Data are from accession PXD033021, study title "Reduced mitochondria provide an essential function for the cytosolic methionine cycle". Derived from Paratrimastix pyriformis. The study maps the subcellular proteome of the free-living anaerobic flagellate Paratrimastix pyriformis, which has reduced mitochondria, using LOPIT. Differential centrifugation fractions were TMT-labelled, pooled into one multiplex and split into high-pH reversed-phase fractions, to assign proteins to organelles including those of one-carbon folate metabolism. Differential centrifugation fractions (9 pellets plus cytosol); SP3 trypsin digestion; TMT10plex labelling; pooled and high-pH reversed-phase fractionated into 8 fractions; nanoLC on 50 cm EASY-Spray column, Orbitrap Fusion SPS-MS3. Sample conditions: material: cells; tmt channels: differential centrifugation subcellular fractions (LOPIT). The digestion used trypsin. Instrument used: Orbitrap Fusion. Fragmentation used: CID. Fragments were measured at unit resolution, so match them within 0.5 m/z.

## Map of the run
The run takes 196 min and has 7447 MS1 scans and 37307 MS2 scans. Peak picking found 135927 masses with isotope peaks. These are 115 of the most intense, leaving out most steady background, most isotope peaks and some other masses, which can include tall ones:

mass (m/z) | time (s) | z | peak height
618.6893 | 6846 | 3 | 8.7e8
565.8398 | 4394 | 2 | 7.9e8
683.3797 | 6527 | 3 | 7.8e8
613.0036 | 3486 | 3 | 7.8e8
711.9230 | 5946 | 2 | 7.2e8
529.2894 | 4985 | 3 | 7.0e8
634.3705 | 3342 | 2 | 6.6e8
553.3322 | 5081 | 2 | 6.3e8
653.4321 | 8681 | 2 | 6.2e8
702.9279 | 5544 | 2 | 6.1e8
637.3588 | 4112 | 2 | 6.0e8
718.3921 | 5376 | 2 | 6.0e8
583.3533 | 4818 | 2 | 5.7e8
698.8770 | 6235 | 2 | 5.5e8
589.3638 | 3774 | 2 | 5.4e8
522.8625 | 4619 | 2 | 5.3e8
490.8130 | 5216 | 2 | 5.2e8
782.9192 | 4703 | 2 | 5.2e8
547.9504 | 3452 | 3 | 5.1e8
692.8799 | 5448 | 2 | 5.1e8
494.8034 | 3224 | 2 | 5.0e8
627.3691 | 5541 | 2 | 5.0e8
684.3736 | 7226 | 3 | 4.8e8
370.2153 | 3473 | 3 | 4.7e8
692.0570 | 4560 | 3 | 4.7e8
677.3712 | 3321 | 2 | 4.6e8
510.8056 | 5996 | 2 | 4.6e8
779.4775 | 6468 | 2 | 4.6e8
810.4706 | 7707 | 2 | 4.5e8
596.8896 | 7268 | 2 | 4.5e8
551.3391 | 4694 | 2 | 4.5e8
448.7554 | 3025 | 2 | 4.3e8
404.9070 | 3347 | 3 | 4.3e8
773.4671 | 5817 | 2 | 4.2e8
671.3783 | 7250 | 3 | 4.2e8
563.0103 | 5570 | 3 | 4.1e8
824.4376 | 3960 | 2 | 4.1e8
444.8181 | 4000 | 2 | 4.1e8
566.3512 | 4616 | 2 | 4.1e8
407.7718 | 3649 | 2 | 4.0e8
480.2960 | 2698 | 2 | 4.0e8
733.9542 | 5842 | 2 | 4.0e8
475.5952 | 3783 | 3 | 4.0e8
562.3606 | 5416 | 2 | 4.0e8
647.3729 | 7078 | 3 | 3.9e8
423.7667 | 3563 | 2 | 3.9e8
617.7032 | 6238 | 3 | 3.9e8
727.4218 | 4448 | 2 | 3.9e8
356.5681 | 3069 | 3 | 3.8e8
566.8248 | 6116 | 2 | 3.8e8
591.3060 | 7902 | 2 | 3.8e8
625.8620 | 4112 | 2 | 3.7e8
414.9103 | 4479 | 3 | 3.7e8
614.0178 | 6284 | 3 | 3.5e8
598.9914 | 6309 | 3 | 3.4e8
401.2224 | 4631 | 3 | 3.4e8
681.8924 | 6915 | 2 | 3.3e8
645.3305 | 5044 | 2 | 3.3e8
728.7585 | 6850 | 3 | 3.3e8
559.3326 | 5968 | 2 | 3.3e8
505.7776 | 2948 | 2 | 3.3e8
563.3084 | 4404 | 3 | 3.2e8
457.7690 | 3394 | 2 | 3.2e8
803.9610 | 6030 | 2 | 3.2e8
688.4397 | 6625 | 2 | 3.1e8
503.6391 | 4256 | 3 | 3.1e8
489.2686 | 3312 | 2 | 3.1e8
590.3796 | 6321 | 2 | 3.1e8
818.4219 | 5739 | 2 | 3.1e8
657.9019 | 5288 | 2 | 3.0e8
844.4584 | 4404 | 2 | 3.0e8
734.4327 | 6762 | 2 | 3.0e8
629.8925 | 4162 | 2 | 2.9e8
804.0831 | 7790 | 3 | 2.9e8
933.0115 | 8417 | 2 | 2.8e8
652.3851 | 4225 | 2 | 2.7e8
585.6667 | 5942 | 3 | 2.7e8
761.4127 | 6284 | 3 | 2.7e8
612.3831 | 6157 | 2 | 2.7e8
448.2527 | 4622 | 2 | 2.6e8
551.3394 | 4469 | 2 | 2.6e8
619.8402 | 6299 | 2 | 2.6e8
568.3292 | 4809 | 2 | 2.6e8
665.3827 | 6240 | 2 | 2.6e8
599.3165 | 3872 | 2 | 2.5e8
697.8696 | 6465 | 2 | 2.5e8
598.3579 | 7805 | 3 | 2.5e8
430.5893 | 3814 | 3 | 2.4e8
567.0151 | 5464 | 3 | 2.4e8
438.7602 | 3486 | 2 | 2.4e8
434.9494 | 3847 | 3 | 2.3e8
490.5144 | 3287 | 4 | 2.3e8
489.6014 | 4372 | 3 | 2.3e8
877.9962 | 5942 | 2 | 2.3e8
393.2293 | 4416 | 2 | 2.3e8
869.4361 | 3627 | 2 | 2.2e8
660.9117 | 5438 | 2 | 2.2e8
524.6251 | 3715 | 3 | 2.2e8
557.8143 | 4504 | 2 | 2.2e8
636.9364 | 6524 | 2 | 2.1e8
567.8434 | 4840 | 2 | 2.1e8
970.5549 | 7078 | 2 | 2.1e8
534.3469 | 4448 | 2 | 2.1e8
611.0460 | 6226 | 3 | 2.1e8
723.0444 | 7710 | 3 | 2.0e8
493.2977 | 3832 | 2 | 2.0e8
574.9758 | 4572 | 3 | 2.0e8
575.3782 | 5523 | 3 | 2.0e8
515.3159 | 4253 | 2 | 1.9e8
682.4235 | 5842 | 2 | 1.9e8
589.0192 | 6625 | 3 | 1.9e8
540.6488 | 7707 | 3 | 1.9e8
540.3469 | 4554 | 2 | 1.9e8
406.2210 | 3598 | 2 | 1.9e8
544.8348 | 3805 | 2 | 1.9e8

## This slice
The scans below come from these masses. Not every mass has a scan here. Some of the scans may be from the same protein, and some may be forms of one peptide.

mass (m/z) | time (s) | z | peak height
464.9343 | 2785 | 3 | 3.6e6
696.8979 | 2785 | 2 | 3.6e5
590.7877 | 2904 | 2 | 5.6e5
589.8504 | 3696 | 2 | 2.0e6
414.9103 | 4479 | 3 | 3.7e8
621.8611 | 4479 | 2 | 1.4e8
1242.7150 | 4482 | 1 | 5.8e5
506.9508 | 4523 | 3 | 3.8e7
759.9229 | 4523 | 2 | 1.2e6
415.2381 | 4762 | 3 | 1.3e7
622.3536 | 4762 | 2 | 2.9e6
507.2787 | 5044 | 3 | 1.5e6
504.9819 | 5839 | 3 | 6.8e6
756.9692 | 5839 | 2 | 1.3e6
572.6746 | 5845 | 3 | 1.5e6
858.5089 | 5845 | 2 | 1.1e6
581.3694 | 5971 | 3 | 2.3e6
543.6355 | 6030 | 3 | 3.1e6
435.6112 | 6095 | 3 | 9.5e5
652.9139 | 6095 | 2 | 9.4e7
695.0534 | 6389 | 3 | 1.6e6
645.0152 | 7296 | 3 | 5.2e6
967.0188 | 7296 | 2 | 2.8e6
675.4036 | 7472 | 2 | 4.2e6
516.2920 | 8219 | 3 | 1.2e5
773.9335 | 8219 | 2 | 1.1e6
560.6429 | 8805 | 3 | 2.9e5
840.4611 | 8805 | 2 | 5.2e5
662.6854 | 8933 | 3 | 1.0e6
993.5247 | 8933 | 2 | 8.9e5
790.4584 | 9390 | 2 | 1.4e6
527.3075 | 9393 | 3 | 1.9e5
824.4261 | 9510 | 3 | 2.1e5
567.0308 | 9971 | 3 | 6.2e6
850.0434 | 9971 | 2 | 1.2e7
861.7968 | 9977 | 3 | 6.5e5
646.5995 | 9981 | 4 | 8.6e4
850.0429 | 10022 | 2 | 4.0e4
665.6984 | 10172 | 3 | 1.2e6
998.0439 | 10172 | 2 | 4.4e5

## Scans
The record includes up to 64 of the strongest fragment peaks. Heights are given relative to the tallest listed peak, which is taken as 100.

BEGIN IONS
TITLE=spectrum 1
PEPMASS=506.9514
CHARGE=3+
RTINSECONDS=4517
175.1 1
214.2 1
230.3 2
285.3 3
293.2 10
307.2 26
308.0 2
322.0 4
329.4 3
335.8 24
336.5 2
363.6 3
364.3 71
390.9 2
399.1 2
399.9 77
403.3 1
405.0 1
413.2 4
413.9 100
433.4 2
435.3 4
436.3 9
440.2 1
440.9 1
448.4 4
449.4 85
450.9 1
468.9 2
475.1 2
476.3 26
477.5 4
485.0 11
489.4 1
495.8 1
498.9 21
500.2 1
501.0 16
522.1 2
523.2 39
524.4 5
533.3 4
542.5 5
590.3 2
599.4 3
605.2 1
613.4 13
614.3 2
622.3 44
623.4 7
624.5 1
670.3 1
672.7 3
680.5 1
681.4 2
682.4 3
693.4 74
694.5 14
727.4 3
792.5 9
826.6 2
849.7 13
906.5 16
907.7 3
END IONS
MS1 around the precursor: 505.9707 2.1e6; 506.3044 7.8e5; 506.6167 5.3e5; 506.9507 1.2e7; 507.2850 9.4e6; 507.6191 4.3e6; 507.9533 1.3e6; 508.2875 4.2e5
Assignment: [TMT6plex]-VFHGGVAVSNFR
Estimated probability: 99%
Protein: ornithine carbamoyltransferase (PAPYR_676, M4QW99)
Matched peaks:
b6^2+ 413.9
b7^2+ 449.4
y6 693.4
b5^2+ 364.3
y5 622.3
y4 523.2
b2 476.3
b3^2+ 307.2
b4^2+ 335.8
b8^2+ 498.9
y9 906.5
precursor-H2O^3+ 501.0
y6 isotope 694.5
b3 613.4
y8 849.7
y3 436.3
y7 792.5
y5 isotope 623.4
b9^2+ 542.5
y4 isotope 524.4
b2 isotope 477.5
b9-H2O^2+ 533.3
y9 isotope 907.7
b10^2+ 599.4
b5 727.4
b10-H2O^2+ 590.3
b3 isotope 614.3

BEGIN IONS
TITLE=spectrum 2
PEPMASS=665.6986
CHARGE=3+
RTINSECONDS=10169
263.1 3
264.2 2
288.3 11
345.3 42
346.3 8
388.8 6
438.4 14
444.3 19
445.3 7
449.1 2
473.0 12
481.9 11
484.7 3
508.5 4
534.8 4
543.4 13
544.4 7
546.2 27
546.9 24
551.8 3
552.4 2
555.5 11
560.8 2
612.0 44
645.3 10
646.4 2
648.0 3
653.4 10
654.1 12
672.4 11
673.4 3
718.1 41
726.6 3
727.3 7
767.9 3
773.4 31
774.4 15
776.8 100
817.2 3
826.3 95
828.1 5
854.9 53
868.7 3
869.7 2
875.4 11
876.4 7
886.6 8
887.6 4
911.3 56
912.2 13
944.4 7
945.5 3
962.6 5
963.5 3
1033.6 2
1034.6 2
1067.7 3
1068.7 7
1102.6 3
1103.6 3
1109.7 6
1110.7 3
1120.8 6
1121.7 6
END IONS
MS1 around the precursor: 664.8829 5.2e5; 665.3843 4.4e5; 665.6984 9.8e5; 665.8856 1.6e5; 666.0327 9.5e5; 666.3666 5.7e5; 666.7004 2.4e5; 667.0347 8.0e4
Assignment: [TMT6plex]-ETANMVSFLTEVVGIR
Estimated probability: 99%
Protein: ornithine carbamoyltransferase (PAPYR_676, M4QW99)
Matched peaks:
b12^2+ 776.8
b13^2+ 826.3
b15^2+ 911.3
b14^2+ 854.9
b9^2+ 612.0
y3 345.3
b11-H2O^2+ 718.1
y7 773.4
b8-H2O^2+ 546.2
y4 444.3
y7 isotope 774.4
b6^2+ 438.4
y5 543.4
y2 288.3
b7^2+ 481.9
b8^2+ 555.5
y6 672.4
b6 875.4
b10-H2O^2+ 653.4
b4 645.3
y8 886.6
b6 isotope 876.4
y4 isotope 445.3
b7-H2O 944.4
y10 1120.8
y10 isotope 1121.7
b7 962.6
y8 isotope 887.6
y6 isotope 673.4
b7 isotope 963.5
y10-NH3 1103.6
y10-H2O 1102.6
y9 1033.6
y10^2+ 560.8
b4 isotope 646.4

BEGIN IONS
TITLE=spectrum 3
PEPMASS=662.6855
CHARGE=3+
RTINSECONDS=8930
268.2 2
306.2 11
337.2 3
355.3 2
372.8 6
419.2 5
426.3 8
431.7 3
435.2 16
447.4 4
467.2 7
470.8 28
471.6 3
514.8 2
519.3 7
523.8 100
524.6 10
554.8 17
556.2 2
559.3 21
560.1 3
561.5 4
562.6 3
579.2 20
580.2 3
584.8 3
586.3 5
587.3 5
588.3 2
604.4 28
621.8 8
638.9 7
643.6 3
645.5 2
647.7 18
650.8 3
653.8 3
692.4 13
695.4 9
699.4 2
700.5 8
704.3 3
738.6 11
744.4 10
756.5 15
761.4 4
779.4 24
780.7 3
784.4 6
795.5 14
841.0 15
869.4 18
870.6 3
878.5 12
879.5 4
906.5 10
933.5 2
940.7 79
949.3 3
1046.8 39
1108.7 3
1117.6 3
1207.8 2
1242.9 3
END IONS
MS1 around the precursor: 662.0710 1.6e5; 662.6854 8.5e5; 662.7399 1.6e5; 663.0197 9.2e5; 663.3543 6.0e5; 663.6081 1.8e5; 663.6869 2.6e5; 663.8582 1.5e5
Assignment: [TMT6plex]-YFDTIAPAVSLC[Carbamidomethyl]LMR
Estimated probability: 99%
Protein: Pre-mRNA-splicing factor RSE1 (PAPYR_6125, A0ABQ8UH97)
Matched peaks:
y9^2+ 523.8
b6 940.7
y9 1046.8
b9^2+ 604.4
b6^2+ 470.8
y6 779.4
y10^2+ 559.3
y4 579.2
b10^2+ 647.7
b5 869.4
b8^2+ 554.8
b5^2+ 435.2
b4 756.5
b13^2+ 841.0
y5 692.4
y7 878.5
y2 306.2
b14^2+ 906.5
b11-H2O^2+ 695.4
b7^2+ 519.3
b12^2+ 784.4
y3 419.2
y6-H2O 761.4
y7 isotope 879.5
b8 1108.7
b5 isotope 870.6
y10 1117.6
y4 isotope 580.2
b9 1207.8

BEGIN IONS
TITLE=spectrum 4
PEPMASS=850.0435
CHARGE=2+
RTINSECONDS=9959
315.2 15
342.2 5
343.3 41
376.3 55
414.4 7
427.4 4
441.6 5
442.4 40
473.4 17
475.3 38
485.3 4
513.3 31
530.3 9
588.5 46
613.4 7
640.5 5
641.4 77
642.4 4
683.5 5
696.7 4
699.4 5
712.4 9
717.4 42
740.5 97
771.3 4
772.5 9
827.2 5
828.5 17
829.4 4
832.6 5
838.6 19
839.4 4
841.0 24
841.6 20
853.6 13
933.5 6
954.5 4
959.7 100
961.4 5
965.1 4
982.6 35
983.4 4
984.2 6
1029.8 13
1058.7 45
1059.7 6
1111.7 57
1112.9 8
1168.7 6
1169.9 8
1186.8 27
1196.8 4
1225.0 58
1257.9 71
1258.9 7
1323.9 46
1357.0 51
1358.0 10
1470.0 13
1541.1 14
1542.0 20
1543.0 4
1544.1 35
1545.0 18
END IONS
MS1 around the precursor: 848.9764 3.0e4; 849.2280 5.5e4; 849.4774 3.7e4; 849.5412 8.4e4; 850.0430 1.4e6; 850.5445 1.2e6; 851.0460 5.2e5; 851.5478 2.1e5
Assignment: [TMT6plex]-LVAQVLEELVK[TMT6plex]
Estimated probability: 99%
Protein: ornithine carbamoyltransferase (PAPYR_676, M4QW99)
Matched peaks:
y6 959.7
b5 740.5
b4 641.4
y9 1257.9
b9 1225.0
b8 1111.7
y1 376.3
y10 1357.0
y3 588.5
b10 1323.9
y7 1058.7
y4 717.4
b1 343.3
b2 442.4
y2 475.3
b7 982.6
b3 513.3
y8 1186.8
precursor-H2O^2+ 841.0
y5-H2O 828.5
a1 315.2
b6 853.6
y10 isotope 1358.0
y7^2+ 530.3
b8 isotope 1112.9
a4 613.4
y9 isotope 1258.9
a2 414.4
y8-H2O 1168.7
y7 isotope 1059.7
y4-H2O 699.4
a3 485.3
a9 1196.8
b4 isotope 642.4
y5-H2O isotope 829.4

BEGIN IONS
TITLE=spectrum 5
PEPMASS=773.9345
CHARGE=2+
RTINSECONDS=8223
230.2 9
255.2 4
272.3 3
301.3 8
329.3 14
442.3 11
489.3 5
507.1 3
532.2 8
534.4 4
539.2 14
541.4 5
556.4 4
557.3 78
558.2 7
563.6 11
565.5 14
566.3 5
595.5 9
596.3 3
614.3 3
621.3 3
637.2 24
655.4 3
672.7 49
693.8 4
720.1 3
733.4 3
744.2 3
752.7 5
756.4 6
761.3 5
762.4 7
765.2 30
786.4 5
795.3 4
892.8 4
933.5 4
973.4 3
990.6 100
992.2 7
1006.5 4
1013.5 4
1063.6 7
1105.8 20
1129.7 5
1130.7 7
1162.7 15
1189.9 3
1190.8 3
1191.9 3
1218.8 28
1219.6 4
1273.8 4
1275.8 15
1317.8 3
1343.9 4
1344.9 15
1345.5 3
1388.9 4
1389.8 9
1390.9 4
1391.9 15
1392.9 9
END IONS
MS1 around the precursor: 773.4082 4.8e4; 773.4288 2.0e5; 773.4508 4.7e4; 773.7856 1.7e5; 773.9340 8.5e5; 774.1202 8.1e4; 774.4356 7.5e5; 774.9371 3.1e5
Assignment: [TMT6plex]-VLDGFMNGVLPR
Estimated probability: 99%
Protein: ornithine carbamoyltransferase (PAPYR_676, M4QW99)
Matched peaks:
y9 990.6
b3 557.3
precursor-H2O^2+ 765.2
y11 1218.8
y10 1105.8
b10 1275.8
a11 1344.9
b9 1162.7
b1 329.3
b2 442.3
a1 301.3
b8 1063.6
b3 isotope 558.2
y5 541.4
y11 isotope 1219.6
y2-NH3 255.2
b7 1006.5
y8 933.5
y2 272.3
y6 655.4
b4 614.3

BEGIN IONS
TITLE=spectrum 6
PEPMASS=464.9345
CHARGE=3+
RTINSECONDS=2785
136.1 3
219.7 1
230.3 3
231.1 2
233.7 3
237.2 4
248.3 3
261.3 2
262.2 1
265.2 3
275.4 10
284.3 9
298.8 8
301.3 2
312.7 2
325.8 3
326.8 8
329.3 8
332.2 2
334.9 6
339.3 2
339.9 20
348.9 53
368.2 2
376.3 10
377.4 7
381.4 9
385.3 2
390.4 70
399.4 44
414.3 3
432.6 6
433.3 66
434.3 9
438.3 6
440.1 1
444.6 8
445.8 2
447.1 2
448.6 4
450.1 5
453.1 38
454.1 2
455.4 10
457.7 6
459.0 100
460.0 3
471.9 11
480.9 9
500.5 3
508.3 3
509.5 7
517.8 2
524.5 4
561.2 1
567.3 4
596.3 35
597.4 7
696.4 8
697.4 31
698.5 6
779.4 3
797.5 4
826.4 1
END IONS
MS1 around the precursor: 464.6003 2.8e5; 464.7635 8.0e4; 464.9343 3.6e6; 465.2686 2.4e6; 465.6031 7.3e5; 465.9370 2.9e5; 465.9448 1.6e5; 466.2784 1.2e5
Assignment: [TMT6plex]-VHTETYGK[TMT6plex]
Estimated probability: 99%
Protein: Pre-mRNA-splicing factor RSE1 (PAPYR_6125, A0ABQ8UH97)
Matched peaks:
precursor-H2O^3+ 459.0
b5-H2O^2+ 390.4
y2 433.3
b4^2+ 348.9
b5^2+ 399.4
y3 596.3
y4 697.4
b4-H2O^2+ 339.9
b6-H2O^2+ 471.9
y1 376.3
y6-H2O^2+ 455.4
b3-H2O^2+ 275.4
b6^2+ 480.9
b3^2+ 284.3
y2 isotope 434.3
b4 696.4
b1 329.3
y3 isotope 597.4
b7^2+ 509.5
y4 isotope 698.5
a2 438.3
b5 797.5
b3 567.3
b5-H2O 779.4
b2^2+ 233.7
imm(Y) 136.1
a1 301.3

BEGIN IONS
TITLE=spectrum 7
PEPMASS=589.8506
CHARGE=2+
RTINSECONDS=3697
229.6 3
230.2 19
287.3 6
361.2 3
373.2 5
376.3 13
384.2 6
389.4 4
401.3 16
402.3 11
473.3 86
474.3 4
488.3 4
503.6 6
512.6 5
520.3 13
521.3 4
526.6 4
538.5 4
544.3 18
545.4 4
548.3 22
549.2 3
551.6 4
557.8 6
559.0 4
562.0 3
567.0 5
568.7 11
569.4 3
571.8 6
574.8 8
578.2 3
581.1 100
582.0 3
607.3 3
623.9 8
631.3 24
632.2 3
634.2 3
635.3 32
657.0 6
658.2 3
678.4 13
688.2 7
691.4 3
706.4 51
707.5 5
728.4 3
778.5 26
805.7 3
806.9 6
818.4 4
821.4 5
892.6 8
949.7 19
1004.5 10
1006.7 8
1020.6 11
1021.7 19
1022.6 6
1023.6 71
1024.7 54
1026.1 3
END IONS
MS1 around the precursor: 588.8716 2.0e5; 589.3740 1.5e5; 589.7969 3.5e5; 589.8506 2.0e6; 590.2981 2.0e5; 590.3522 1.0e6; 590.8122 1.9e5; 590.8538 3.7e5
Assignment: [TMT6plex]-GNFSAPK[TMT6plex]
Estimated probability: 99%
Protein: Pre-mRNA-splicing factor RSE1 (PAPYR_6125, A0ABQ8UH97)
Matched peaks:
precursor-H2O^2+ 581.1
y2 473.3
b5 706.4
b4 635.3
y5 778.5
y4 631.3
b3 548.3
y3 544.3
b2 401.3
y1 376.3
a3 520.3
a5 678.4
y6 892.6
b1 287.3
b2-NH3 384.2
b5 isotope 707.5
a2 373.2
y3 isotope 545.4
y2 isotope 474.3
a4 607.3
b3 isotope 549.2
y4 isotope 632.2

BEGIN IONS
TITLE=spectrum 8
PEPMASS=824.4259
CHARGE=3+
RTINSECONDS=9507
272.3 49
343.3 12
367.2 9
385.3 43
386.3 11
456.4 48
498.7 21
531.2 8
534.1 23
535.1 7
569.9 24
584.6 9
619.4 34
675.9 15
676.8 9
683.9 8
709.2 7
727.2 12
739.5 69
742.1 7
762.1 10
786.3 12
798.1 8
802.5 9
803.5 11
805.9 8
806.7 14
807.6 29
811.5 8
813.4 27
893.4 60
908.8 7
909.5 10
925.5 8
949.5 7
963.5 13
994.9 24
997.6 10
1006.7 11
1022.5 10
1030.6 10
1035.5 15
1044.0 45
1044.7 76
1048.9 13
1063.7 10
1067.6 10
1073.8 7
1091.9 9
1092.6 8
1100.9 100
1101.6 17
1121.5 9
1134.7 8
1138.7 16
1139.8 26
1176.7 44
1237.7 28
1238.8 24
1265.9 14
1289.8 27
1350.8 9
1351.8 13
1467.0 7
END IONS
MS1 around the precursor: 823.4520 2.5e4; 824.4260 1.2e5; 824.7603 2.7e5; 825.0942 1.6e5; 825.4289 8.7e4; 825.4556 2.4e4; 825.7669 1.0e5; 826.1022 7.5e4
Assignment: [TMT6plex]-YQQEFAAAVLDGFM[Oxidation]NGVLPR
Estimated probability: 90%
Protein: ornithine carbamoyltransferase (PAPYR_676, M4QW99)
Matched peaks:
b18^2+ 1100.9
y2 272.3
b17^2+ 1044.0
y3 385.3
b9^2+ 619.4
b9 1237.7
b16^2+ 994.9
b9 isotope 1238.8
b8 1138.7
b10^2+ 675.9
y9 1006.7
y3 isotope 386.3
b12^2+ 762.1
b7 1067.6
y7 802.5
y10 1121.5
b10 1350.8
y3-H2O 367.2
b5 925.5
b14^2+ 908.8
y8 949.5

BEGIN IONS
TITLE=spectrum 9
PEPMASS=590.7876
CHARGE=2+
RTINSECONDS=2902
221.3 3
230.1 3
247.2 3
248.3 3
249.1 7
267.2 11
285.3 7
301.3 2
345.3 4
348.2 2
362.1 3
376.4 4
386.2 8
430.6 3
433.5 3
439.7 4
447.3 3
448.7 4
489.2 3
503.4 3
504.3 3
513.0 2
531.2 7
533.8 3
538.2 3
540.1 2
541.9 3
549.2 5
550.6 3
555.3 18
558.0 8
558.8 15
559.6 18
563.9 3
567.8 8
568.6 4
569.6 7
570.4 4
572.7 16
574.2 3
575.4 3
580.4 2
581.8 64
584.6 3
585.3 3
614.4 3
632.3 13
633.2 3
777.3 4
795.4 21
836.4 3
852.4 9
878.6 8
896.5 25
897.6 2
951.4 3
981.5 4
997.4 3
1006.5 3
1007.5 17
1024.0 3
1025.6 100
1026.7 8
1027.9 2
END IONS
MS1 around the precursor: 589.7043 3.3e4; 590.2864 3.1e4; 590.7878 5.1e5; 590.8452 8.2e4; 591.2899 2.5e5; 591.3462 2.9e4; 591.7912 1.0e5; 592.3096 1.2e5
Assignment: [TMT6plex]-DSVTYTEH
Estimated probability: 99%
Protein: Histone H4 (PAPYR_1215, A0ABQ8UHJ3)
Matched peaks:
b7 1025.6
precursor-H2O^2+ 581.8
b6 896.5
b5 795.4
b7-H2O 1007.5
b4 632.3
y2-H2O 267.2
y3 386.2
b6-H2O 878.6
b7 isotope 1026.7
y2 285.3
y4 549.2
b1 345.3
y7 836.4
b4-H2O 614.4
b4 isotope 633.2
a3 503.4
b6 isotope 897.6

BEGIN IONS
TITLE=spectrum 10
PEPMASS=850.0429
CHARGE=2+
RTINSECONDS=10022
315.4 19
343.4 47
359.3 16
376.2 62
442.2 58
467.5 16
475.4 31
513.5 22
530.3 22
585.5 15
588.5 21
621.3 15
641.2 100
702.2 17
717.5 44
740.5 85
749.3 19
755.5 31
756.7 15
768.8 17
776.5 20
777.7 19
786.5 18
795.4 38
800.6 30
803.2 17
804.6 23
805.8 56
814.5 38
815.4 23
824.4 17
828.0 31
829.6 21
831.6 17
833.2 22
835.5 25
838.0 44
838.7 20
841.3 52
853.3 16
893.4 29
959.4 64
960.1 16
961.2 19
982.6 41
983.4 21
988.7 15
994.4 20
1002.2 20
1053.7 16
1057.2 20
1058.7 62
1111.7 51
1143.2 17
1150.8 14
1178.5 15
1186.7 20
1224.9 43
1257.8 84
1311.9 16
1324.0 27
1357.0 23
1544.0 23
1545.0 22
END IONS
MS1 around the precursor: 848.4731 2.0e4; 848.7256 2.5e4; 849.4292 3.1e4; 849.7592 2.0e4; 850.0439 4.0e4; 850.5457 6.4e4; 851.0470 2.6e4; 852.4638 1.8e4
The same precursor as scan 4. Recurring here: scan 4's y2, y3, y4, y6, y7, y8, y9 and y10.
Assignment: [TMT6plex]-LVAQVLEELVK[TMT6plex]
Estimated probability: 99%
Protein: ornithine carbamoyltransferase (PAPYR_676, M4QW99)
Matched peaks:
b4 641.2
b5 740.5
y9 1257.8
y6 959.4
y1 376.2
y7 1058.7
b2 442.2
precursor-H2O^2+ 841.3
b8 1111.7
b1 343.4
y4 717.5
b9 1224.9
b7 982.6
y2 475.4
b10 1324.0
b6-H2O 835.5
y10 1357.0
b3 513.5
y3 588.5
b7 isotope 983.4
y5-NH3 829.6
y8 1186.7
a1 315.4
y1-NH3 359.3

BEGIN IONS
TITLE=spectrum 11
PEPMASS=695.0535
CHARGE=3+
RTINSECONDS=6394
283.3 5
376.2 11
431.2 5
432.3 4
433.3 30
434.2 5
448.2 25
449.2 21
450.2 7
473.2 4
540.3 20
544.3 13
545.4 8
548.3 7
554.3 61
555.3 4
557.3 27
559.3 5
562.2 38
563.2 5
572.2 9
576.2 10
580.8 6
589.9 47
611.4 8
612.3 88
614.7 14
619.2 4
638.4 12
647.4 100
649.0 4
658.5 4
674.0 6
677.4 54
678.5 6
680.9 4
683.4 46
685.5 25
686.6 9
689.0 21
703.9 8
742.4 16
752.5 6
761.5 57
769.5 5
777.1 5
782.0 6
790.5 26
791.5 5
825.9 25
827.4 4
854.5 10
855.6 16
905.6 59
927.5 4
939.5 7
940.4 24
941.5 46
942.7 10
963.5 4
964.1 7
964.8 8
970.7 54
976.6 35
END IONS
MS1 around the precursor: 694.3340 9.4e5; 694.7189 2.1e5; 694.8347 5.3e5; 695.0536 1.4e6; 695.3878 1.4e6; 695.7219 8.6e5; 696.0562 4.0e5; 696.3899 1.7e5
Assignment: [TMT6plex]-AASLLGLDHADLDEGK[TMT6plex]
Estimated probability: 99%
Protein: ornithine carbamoyltransferase (PAPYR_676, M4QW99)
Matched peaks:
b11^2+ 647.4
b9^2+ 554.3
y6 905.6
b13^2+ 761.5
b8 970.7
y4 677.4
b10^2+ 589.9
y3 562.2
y7 976.6
y2 433.3
y8^2+ 557.3
y5 790.5
b14^2+ 825.9
b5 685.5
y10^3+ 448.2
b7 855.6
b6 742.4
y9^2+ 614.7
y3-H2O or a4 544.3
b11-H2O^2+ 638.4
y1 376.2
b15^2+ 854.5
b4 572.2
b5 isotope 686.6
b12^2+ 703.9
y4 isotope 678.5
y3 isotope 563.2
y5 isotope 791.5
y2 isotope 434.2

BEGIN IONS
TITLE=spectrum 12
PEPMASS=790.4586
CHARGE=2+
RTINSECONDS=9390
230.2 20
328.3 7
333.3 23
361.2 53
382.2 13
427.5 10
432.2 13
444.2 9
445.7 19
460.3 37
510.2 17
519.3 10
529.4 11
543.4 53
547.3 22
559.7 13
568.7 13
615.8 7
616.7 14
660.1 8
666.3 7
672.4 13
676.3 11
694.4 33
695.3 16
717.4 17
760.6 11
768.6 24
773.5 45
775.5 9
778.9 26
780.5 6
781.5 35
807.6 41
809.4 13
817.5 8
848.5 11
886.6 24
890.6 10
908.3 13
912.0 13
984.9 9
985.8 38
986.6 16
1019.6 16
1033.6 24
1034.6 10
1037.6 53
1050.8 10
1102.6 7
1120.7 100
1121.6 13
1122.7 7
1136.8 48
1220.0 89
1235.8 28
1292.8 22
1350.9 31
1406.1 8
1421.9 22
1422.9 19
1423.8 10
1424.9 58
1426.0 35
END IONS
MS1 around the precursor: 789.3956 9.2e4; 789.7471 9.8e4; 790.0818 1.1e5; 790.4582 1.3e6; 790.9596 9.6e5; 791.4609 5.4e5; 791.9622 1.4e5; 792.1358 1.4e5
Against scan 2, the neutral mass is about 415.17 Da lighter. Shared peaks include scan 2's y5, y6, y7, y8, y9 and y10. Shifted by that mass: scan 2's b6 to 460.3 (b2 here), b7 to 547.3 (b3 here).
Assignment: [TMT6plex]-MVSFLTEVVGIR
Estimated probability: 99%
Protein: ornithine carbamoyltransferase (PAPYR_676, M4QW99)
Matched peaks:
y10 1120.7
y11 1220.0
b1 361.2
y5 543.4
b7 1037.6
b8 1136.8
y7 773.5
b5 807.6
b2 460.3
precursor-H2O^2+ 781.5
b4 694.4
b9 1235.8
y9 1033.6
y8 886.6
a1 333.3
b10 1292.8
b3 547.3
b4 isotope 695.3
b7-H2O 1019.6
a2 432.2
y6 672.4
y10 isotope 1121.6
b3-H2O 529.4
y9 isotope 1034.6
a3 519.3
b6-H2O 890.6
y4 or y8^2+ 444.2
y3-NH3 328.3
a4 666.3
y10-H2O 1102.6

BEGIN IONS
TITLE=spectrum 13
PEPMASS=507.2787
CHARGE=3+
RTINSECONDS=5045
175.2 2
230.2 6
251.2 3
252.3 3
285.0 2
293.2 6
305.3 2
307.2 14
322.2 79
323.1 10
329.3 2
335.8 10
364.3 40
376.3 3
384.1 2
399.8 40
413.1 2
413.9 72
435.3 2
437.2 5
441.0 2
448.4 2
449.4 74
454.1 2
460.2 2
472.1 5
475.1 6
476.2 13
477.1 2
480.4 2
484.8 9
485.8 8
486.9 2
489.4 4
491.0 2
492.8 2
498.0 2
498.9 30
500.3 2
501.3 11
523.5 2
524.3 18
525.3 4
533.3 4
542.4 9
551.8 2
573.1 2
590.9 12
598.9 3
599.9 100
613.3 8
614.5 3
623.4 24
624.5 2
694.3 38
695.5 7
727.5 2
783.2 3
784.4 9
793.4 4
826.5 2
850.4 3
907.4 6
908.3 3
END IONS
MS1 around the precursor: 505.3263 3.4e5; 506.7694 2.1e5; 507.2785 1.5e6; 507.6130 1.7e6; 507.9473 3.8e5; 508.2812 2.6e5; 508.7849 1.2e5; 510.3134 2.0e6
Against scan 1, this peptide measures about 0.98 Da heavier. Shared peaks include that scan's b3^2+, b4^2+, b5^2+, b6^2+, b7^2+, b8^2+, b9^2+ and b10^2+.
Assignment: [TMT6plex]-VFHGGVAVSN[Deamidated]FR
Estimated probability: 99%
Protein: ornithine carbamoyltransferase (PAPYR_676, M4QW99)
Matched peaks:
b10^2+ 599.9
y2 322.2
b7^2+ 449.4
b6^2+ 413.9
b5^2+ 364.3
y6 694.3
b8^2+ 498.9
y5 623.4
y4 524.3
b3^2+ 307.2
b2 476.2
b10-H2O^2+ 590.9
precursor-H2O^3+ 501.3
b4^2+ 335.8
b9^2+ 542.4
b3 613.3
y6 isotope 695.5
y9 907.4
y3 437.2
b9-H2O^2+ 533.3
y7 793.4
y4 isotope 525.3
y8 850.4
b3 isotope 614.5
y9 isotope 908.3
b2 isotope 477.1
b1 329.3
y1 175.2
y5 isotope 624.5
b6 826.5

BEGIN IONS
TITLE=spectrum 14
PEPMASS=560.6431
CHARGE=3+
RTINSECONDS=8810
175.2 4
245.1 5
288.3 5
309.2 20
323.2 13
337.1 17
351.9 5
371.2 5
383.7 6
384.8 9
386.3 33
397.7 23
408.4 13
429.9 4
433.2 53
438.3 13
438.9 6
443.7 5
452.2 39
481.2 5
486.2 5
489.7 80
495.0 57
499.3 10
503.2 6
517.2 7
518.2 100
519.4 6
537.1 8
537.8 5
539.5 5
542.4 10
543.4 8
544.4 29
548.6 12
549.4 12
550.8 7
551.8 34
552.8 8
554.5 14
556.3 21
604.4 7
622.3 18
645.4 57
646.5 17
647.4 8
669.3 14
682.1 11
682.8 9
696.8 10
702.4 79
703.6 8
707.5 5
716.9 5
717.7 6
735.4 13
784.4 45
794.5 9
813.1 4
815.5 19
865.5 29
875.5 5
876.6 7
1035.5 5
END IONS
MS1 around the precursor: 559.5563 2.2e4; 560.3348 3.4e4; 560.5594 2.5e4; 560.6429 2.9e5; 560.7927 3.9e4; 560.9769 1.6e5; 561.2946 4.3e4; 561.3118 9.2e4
Assignment: [TMT6plex]-DAC[Carbamidomethyl]AFALGPLFLR
Estimated probability: 99%
Protein: SDR family oxidoreductase (PAPYR_8372, A0ABQ8UHW3)
Matched peaks:
b8^2+ 518.2
b7^2+ 489.7
y6 702.4
y5 645.4
b6^2+ 433.2
b6 865.5
b5^2+ 397.7
y7 815.5
y5 isotope 646.5
y5^2+ 323.2
y7^2+ 408.4
y4 548.6
b11^2+ 696.8
b5 794.5
y6 isotope 703.6
y9^2+ 517.2
b8 1035.5
y6^2+ 351.9
y2 288.3
y1 175.2

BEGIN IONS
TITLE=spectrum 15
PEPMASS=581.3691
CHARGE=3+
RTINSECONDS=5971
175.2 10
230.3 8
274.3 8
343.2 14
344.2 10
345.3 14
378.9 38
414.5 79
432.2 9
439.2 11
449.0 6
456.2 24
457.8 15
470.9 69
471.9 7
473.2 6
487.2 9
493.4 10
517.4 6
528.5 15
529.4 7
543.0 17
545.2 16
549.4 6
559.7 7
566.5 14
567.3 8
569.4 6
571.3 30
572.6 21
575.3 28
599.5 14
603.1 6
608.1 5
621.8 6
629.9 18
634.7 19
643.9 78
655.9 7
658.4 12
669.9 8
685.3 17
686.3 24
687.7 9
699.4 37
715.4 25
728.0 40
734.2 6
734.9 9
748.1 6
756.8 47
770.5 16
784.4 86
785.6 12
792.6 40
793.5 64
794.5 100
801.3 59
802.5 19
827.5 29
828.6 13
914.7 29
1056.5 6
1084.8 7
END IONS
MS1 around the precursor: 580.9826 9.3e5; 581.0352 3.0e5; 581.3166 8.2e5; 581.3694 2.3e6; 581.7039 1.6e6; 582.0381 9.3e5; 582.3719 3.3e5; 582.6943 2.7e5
Assignment: [TMT6plex]-DSILGITK[TMT6plex]PAIR
Estimated probability: 99%
Protein: Histone H4 (PAPYR_1215, A0ABQ8UHJ3)
Matched peaks:
b11^2+ 784.4
b8^2+ 643.9
b10^2+ 728.0
y11^2+ 699.4
y6 914.7
precursor-H2O^3+ 575.3
b5 715.4
y4 456.2
y8^2+ 543.0
b3 545.2
y6^2+ 457.8
b1 345.3
y9^2+ 599.5
b4 658.4
y4-NH3 439.2
y1 175.2
b2 432.2
y10^2+ 655.9
y8 1084.8
a3 517.4
y6-H2O^2+ 449.0

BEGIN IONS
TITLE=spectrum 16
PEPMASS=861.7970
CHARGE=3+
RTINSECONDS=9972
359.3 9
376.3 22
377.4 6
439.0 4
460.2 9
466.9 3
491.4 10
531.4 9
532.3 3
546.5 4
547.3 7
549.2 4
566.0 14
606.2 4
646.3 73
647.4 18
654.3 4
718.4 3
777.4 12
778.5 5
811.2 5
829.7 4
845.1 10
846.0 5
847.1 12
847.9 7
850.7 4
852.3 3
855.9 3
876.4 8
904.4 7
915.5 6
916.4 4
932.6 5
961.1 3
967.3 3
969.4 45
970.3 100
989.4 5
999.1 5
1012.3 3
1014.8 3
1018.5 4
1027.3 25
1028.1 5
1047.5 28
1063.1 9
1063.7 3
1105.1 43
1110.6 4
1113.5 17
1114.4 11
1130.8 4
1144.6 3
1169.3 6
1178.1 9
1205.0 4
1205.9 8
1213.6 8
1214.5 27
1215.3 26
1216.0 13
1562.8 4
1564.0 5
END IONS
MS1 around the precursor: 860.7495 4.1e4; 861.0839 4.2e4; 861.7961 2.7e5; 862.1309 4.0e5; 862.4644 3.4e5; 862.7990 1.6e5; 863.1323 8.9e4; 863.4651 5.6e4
Assignment: [TMT6plex]-ETAN[Deamidated]MVSFLTEVVGIRDDK[TMT6plex]
Estimated probability: 99%
Protein: ornithine carbamoyltransferase (PAPYR_676, M4QW99)
Matched peaks:
b4 646.3
y15^2+ 969.4
b17^2+ 1047.5
y16^2+ 1027.3
y1 376.3
b4 isotope 647.4
y18^2+ 1113.5
y8^2+ 566.0
b5 777.4
y2 491.4
b3 531.4
b1 359.3
y17^2+ 1063.1
b2 460.2
b6 876.4
y1 isotope 377.4
y12^2+ 811.2
b5 isotope 778.5
y6 932.6
y3 606.2
y8 1130.8
b8 1110.6
y6^2+ 466.9
b3 isotope 532.3
b11-H2O^2+ 718.4

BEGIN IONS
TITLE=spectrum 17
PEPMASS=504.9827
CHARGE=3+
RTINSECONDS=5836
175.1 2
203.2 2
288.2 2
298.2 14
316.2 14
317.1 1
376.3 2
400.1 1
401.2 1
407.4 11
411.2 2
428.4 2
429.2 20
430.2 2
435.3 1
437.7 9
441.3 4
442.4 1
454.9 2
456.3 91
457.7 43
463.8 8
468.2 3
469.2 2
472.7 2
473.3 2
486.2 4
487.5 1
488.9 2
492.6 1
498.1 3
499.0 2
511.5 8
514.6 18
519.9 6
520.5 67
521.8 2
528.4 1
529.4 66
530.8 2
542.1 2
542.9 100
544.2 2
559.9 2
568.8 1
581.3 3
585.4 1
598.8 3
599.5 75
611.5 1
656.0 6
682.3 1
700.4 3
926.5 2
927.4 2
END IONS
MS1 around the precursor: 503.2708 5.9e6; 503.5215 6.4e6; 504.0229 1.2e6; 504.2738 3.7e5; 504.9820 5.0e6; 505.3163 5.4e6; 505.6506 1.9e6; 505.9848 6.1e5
Against scan 15, the neutral mass is about 229.16 Da lighter. Shared peaks include scan 15's y4, y6^2+, y8^2+, y9^2+ and y10^2+. Moved by the same mass, divided by the ion's charge: that scan's b3 to 316.2, b4 to 429.2, b5 to 486.2, b8^2+ to 529.4.
Assignment: DSILGITK[TMT6plex]PAIR
Estimated probability: 99%
Protein: Histone H4 (PAPYR_1215, A0ABQ8UHJ3)
Matched peaks:
y8^2+ 542.9
y4 456.3
y9^2+ 599.5
b8-H2O^2+ 520.5
b8^2+ 529.4
y6^2+ 457.7
b4 429.2
y7^2+ 514.6
b3 316.2
b3-H2O 298.2
y5^2+ 407.4
y10^3+ 437.7
y10^2+ 656.0
b5 486.2
b7 700.4
b6-H2O 581.3
b5-H2O 468.2
b4 isotope 430.2

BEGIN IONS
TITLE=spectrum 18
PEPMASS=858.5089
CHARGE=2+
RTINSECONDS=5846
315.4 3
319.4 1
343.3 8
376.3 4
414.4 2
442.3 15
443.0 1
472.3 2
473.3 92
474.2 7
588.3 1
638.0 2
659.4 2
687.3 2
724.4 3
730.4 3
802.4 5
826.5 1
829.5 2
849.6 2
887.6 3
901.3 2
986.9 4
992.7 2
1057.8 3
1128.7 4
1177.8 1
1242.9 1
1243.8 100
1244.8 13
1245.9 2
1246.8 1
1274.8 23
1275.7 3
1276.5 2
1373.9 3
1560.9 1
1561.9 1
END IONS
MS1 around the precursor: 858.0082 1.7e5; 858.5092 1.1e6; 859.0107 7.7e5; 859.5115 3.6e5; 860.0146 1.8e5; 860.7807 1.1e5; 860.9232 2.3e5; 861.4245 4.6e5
Assignment: [TMT6plex]-IVPGQYVAADPK[TMT6plex]
Estimated probability: 99%
Protein: Pre-mRNA-splicing factor RSE1 (PAPYR_6125, A0ABQ8UH97)
Matched peaks:
b10 1243.8
y2 473.3
y10 1274.8
b2 442.3
b10 isotope 1244.8
b1 343.3
y2 isotope 474.2
b7 986.9
b9 1128.7
y1 376.3
y10 isotope 1275.7
y11 1373.9
y5 730.4
b8 1057.8
a1 315.4
b6 887.6
b5 724.4
y11^2+ 687.3
y4 659.4
a2 414.4
y3 588.3

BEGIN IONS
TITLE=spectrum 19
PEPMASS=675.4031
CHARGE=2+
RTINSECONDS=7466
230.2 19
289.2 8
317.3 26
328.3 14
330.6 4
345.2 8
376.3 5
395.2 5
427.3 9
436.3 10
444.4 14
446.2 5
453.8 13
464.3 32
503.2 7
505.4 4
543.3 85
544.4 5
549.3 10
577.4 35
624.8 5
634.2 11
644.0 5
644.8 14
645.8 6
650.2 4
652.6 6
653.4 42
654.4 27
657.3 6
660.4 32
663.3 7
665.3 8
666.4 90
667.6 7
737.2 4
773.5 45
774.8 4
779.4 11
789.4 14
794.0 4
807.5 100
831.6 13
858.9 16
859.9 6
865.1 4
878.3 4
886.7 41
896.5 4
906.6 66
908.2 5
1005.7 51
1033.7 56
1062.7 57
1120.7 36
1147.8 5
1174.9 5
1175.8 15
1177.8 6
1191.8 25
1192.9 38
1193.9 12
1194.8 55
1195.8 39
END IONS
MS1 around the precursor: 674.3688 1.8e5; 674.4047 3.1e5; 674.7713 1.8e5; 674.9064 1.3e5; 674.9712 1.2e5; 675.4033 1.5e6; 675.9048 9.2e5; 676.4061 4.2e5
Relative to scan 12, the neutral mass is about 230.11 Da lighter. The peaks in common include scan 12's y5, y7, y8 and y9. Shifted by that mass: that scan's b3 to 317.3 (b1 here), b4 to 464.3 (b2 here), b5 to 577.4 (b3 here), b7 to 807.5 (b5 here), b8 to 906.6 (b6 here).
Assignment: [TMT6plex]-SFLTEVVGIR
Estimated probability: 99%
Protein: ornithine carbamoyltransferase (PAPYR_676, M4QW99)
Matched peaks:
b5 807.5
precursor-H2O^2+ 666.4
y5 543.3
b6 906.6
b8 1062.7
y9 1033.7
b7 1005.7
y7 773.5
y8 886.7
b3 577.4
b4-H2O 660.4
b2 464.3
b1 317.3
b9 1175.8
y3-NH3 328.3
y4 444.4
a2 436.3
y4-NH3 427.3
y3 345.2
a1 289.2
b2-H2O 446.2
a9 1147.8
y5 isotope 544.4

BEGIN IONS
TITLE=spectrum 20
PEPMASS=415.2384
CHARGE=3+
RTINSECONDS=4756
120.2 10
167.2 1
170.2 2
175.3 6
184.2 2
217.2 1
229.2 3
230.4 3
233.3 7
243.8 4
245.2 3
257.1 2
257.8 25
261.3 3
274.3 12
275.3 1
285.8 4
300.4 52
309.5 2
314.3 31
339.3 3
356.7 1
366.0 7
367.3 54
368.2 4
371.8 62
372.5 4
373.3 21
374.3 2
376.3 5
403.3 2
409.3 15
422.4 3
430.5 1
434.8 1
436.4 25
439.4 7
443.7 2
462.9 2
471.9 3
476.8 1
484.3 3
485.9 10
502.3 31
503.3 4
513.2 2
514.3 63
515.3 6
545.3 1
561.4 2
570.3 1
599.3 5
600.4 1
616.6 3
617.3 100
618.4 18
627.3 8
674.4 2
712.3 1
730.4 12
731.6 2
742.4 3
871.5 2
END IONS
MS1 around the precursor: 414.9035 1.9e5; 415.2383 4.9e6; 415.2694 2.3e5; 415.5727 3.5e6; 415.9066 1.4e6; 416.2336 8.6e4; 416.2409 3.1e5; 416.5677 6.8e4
Assignment: [TMT6plex]-HFLDQ[Deamidated]VVR
Estimated probability: 99%
Protein: Histone H4 (PAPYR_1215, A0ABQ8UHJ3)
Matched peaks:
y5 617.3
b2 514.3
b4^2+ 371.8
b1 367.3
y5-H2O^2+ 300.4
y4 502.3
b3^2+ 314.3
b5^2+ 436.4
b2^2+ 257.8
y3 373.3
y5 isotope 618.4
precursor-H2O^3+ 409.3
y2 274.3
y6 730.4
imm(F) 120.2
b6^2+ 485.9
b3 627.3
y7^2+ 439.4
b2 isotope 515.3
y1 175.3
y4 isotope 503.3
b1 isotope 368.2
a1 339.3
b4 742.4
b1^2+ 184.2
y3 isotope 374.3
y6 isotope 731.6
b5 871.5

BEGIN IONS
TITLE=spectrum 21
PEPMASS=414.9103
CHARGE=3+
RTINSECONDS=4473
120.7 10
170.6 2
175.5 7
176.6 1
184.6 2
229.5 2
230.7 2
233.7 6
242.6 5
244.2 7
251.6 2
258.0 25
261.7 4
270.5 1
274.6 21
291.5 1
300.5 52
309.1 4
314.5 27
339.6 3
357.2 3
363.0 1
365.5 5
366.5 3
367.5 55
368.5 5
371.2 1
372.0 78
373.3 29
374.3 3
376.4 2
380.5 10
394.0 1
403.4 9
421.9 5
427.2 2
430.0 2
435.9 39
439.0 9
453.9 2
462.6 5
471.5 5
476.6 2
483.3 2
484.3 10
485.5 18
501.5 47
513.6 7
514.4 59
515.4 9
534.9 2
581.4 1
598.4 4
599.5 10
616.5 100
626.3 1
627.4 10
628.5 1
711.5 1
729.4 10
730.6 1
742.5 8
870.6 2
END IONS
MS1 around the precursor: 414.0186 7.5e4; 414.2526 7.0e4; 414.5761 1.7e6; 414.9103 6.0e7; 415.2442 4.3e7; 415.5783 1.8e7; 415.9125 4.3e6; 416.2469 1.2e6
Against scan 20, this peptide measures about 0.98 Da lighter. Shared peaks include scan 20's b3, b3^2+, b4, b4^2+, b5^2+, b6^2+, y3 and y7^2+.
Assignment: [TMT6plex]-HFLDQVVR
Estimated probability: 99%
Protein: Histone H4 (PAPYR_1215, A0ABQ8UHJ3)
Matched peaks:
y5 616.5
b4^2+ 372.0
b2 514.4
b1 367.5
y4 501.5
b5^2+ 435.9
y3 373.3
b3^2+ 314.5
b2^2+ 258.0
b6^2+ 485.5
a3 599.5
y4-NH3 484.3
y6 729.4
b3 627.4
y7^2+ 439.0
b2 isotope 515.4
b4 742.5
b1 isotope 368.5
y6^2+ 365.5
y5^2+ 309.1
y3 isotope 374.3
b6-H2O^2+ 476.6
b5 870.6
b3 isotope 628.5

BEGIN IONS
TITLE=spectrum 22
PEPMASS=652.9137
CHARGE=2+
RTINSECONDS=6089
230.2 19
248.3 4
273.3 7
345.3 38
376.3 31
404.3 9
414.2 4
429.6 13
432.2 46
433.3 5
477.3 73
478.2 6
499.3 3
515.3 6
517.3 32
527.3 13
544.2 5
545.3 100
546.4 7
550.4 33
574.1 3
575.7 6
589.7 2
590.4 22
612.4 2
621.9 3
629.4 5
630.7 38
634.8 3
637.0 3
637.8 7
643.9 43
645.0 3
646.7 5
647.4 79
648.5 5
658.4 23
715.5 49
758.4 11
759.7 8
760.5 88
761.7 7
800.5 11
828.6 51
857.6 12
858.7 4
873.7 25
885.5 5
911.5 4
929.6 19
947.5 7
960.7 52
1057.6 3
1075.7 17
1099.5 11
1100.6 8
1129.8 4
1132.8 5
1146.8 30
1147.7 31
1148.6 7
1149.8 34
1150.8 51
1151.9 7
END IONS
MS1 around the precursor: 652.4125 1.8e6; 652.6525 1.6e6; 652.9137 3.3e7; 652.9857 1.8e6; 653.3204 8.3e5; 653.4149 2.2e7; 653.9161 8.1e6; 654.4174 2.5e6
Relative to scan 15, the neutral mass is about 437.27 Da lighter. The peaks in common include that scan's b1, b2, b3, b4 and b5. Shifted by that mass: that scan's y6 to 477.3 (y2 here), y8 to 647.4 (y4 here).
Assignment: [TMT6plex]-DSILGITK[TMT6plex]
Estimated probability: 99%
Protein: Histone H4 (PAPYR_1215, A0ABQ8UHJ3)
Matched peaks:
b3 545.3
y5 760.5
y4 647.4
y2 477.3
y7 960.7
b6 828.6
b5 715.5
b2 432.2
precursor-H2O^2+ 643.9
b1 345.3
a3 517.3
y1 376.3
y6 873.7
b4 658.4
y3 590.4
b7 929.6
b3-H2O 527.3
a6 800.5
a2 404.3
b3 isotope 546.4
y2 isotope 478.2
y4-H2O 629.4
b2 isotope 433.3
y4 isotope 648.5
b2-H2O 414.2
b7-H2O 911.5

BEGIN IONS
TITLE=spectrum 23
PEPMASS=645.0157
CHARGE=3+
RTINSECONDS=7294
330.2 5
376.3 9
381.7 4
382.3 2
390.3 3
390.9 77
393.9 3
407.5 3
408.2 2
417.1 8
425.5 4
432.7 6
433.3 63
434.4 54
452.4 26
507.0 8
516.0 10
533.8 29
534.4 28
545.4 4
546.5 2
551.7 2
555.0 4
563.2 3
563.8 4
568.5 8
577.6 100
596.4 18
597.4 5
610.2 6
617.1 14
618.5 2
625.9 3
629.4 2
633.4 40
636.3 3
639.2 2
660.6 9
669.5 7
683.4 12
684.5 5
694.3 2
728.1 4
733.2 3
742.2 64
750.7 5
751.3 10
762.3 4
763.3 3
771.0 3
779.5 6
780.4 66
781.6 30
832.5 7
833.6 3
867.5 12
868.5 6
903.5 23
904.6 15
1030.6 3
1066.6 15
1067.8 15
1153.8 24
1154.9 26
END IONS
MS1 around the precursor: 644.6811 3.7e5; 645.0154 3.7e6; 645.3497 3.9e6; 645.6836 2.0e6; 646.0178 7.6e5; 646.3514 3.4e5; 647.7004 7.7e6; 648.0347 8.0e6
Assignment: [TMT6plex]-IAMTWAYSPSYGK[TMT6plex]
Estimated probability: 99%
Protein: ornithine carbamoyltransferase (PAPYR_676, M4QW99)
Matched peaks:
b8^2+ 577.6
y5^2+ 390.9
y5 780.4
b11-H2O^2+ 742.2
y2 433.3
y5 isotope 781.6
b7^2+ 533.8
b6^2+ 452.4
b8 1153.8
b6 903.5
y3 596.4
b6 isotope 904.6
b7 1066.6
b9-H2O^2+ 617.1
y6 867.5
y4 683.4
y7^2+ 516.0
b11^2+ or y11-H2O^2+ 751.3
y1 376.3
b10-H2O^2+ 660.6
y7-H2O^2+ 507.0
b10^2+ 669.5
b5 832.5
y6 isotope 868.5
b12^2+ 779.5
y3 isotope 597.4
y4 isotope 684.5
b3 545.4
y7 1030.6
b5 isotope 833.6
b9^2+ 625.9

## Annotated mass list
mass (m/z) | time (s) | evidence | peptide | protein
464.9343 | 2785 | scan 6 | [TMT6plex]-VHTETYGK[TMT6plex] | Pre-mRNA-splicing factor RSE1 (A0ABQ8UH97)
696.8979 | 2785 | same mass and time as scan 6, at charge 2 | [TMT6plex]-VHTETYGK[TMT6plex] | Pre-mRNA-splicing factor RSE1 (A0ABQ8UH97)
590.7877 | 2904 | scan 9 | [TMT6plex]-DSVTYTEH | Histone H4 (A0ABQ8UHJ3)
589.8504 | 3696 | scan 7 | [TMT6plex]-GNFSAPK[TMT6plex] | Pre-mRNA-splicing factor RSE1 (A0ABQ8UH97)
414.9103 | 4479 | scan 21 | [TMT6plex]-HFLDQVVR | Histone H4 (A0ABQ8UHJ3)
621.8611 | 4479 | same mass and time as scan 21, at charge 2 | [TMT6plex]-HFLDQVVR | Histone H4 (A0ABQ8UHJ3)
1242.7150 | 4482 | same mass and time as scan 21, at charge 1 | [TMT6plex]-HFLDQVVR | Histone H4 (A0ABQ8UHJ3)
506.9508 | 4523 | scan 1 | [TMT6plex]-VFHGGVAVSNFR | ornithine carbamoyltransferase (M4QW99)
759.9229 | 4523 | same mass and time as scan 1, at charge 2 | [TMT6plex]-VFHGGVAVSNFR | ornithine carbamoyltransferase (M4QW99)
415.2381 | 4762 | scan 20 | [TMT6plex]-HFLDQ[Deamidated]VVR | Histone H4 (A0ABQ8UHJ3)
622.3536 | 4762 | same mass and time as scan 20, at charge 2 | [TMT6plex]-HFLDQ[Deamidated]VVR | Histone H4 (A0ABQ8UHJ3)
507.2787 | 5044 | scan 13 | [TMT6plex]-VFHGGVAVSN[Deamidated]FR | ornithine carbamoyltransferase (M4QW99)
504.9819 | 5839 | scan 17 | DSILGITK[TMT6plex]PAIR | Histone H4 (A0ABQ8UHJ3)
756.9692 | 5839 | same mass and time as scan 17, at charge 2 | DSILGITK[TMT6plex]PAIR | Histone H4 (A0ABQ8UHJ3)
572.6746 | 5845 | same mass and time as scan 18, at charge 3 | [TMT6plex]-IVPGQYVAADPK[TMT6plex] | Pre-mRNA-splicing factor RSE1 (A0ABQ8UH97)
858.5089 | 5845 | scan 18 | [TMT6plex]-IVPGQYVAADPK[TMT6plex] | Pre-mRNA-splicing factor RSE1 (A0ABQ8UH97)
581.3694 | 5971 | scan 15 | [TMT6plex]-DSILGITK[TMT6plex]PAIR | Histone H4 (A0ABQ8UHJ3)
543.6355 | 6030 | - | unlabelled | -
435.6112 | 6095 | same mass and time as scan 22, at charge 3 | [TMT6plex]-DSILGITK[TMT6plex] | Histone H4 (A0ABQ8UHJ3)
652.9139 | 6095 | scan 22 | [TMT6plex]-DSILGITK[TMT6plex] | Histone H4 (A0ABQ8UHJ3)
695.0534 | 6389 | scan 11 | [TMT6plex]-AASLLGLDHADLDEGK[TMT6plex] | ornithine carbamoyltransferase (M4QW99)
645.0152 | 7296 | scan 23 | [TMT6plex]-IAMTWAYSPSYGK[TMT6plex] | ornithine carbamoyltransferase (M4QW99)
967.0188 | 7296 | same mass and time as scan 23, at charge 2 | [TMT6plex]-IAMTWAYSPSYGK[TMT6plex] | ornithine carbamoyltransferase (M4QW99)
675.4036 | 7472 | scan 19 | [TMT6plex]-SFLTEVVGIR | ornithine carbamoyltransferase (M4QW99)
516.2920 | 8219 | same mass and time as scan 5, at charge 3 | [TMT6plex]-VLDGFMNGVLPR | ornithine carbamoyltransferase (M4QW99)
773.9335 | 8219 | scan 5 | [TMT6plex]-VLDGFMNGVLPR | ornithine carbamoyltransferase (M4QW99)
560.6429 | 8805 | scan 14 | [TMT6plex]-DAC[Carbamidomethyl]AFALGPLFLR | SDR family oxidoreductase (A0ABQ8UHW3)
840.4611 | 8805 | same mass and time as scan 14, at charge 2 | [TMT6plex]-DAC[Carbamidomethyl]AFALGPLFLR | SDR family oxidoreductase (A0ABQ8UHW3)
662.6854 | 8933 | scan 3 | [TMT6plex]-YFDTIAPAVSLC[Carbamidomethyl]LMR | Pre-mRNA-splicing factor RSE1 (A0ABQ8UH97)
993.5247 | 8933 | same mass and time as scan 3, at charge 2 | [TMT6plex]-YFDTIAPAVSLC[Carbamidomethyl]LMR | Pre-mRNA-splicing factor RSE1 (A0ABQ8UH97)
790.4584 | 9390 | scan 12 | [TMT6plex]-MVSFLTEVVGIR | ornithine carbamoyltransferase (M4QW99)
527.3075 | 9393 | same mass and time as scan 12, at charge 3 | [TMT6plex]-MVSFLTEVVGIR | ornithine carbamoyltransferase (M4QW99)
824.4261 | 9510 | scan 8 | [TMT6plex]-YQQEFAAAVLDGFM[Oxidation]NGVLPR | ornithine carbamoyltransferase (M4QW99)
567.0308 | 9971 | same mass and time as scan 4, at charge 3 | [TMT6plex]-LVAQVLEELVK[TMT6plex] | ornithine carbamoyltransferase (M4QW99)
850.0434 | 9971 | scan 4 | [TMT6plex]-LVAQVLEELVK[TMT6plex] | ornithine carbamoyltransferase (M4QW99)
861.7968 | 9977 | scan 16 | [TMT6plex]-ETAN[Deamidated]MVSFLTEVVGIRDDK[TMT6plex] | ornithine carbamoyltransferase (M4QW99)
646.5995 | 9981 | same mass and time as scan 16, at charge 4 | [TMT6plex]-ETAN[Deamidated]MVSFLTEVVGIRDDK[TMT6plex] | ornithine carbamoyltransferase (M4QW99)
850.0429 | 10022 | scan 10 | [TMT6plex]-LVAQVLEELVK[TMT6plex] | ornithine carbamoyltransferase (M4QW99)
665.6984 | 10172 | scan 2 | [TMT6plex]-ETANMVSFLTEVVGIR | ornithine carbamoyltransferase (M4QW99)
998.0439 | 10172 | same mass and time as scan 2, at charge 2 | [TMT6plex]-ETANMVSFLTEVVGIR | ornithine carbamoyltransferase (M4QW99)

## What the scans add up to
- Scans 1, 2, 4, 5, 8, 10, 11, 12, 13, 16, 19 and 23: 10 peptides of ornithine carbamoyltransferase (PAPYR_676, M4QW99). These scans cover residues 55-65, 72-83, 96-111, 122-140, 148-167 and 206-218 of its 412 residues.
- Scans 3, 6, 7 and 18: 4 peptides of Pre-mRNA-splicing factor RSE1 (PAPYR_6125, A0ABQ8UH97). These scans cover residues 23-29, 104-111, 117-128 and 315-329 of its 1169 residues.
- Scans 9, 15, 17, 20, 21 and 22: 4 peptides of Histone H4 (PAPYR_1215, A0ABQ8UHJ3). These scans cover residues 25-36 and 61-76 of its 103 residues.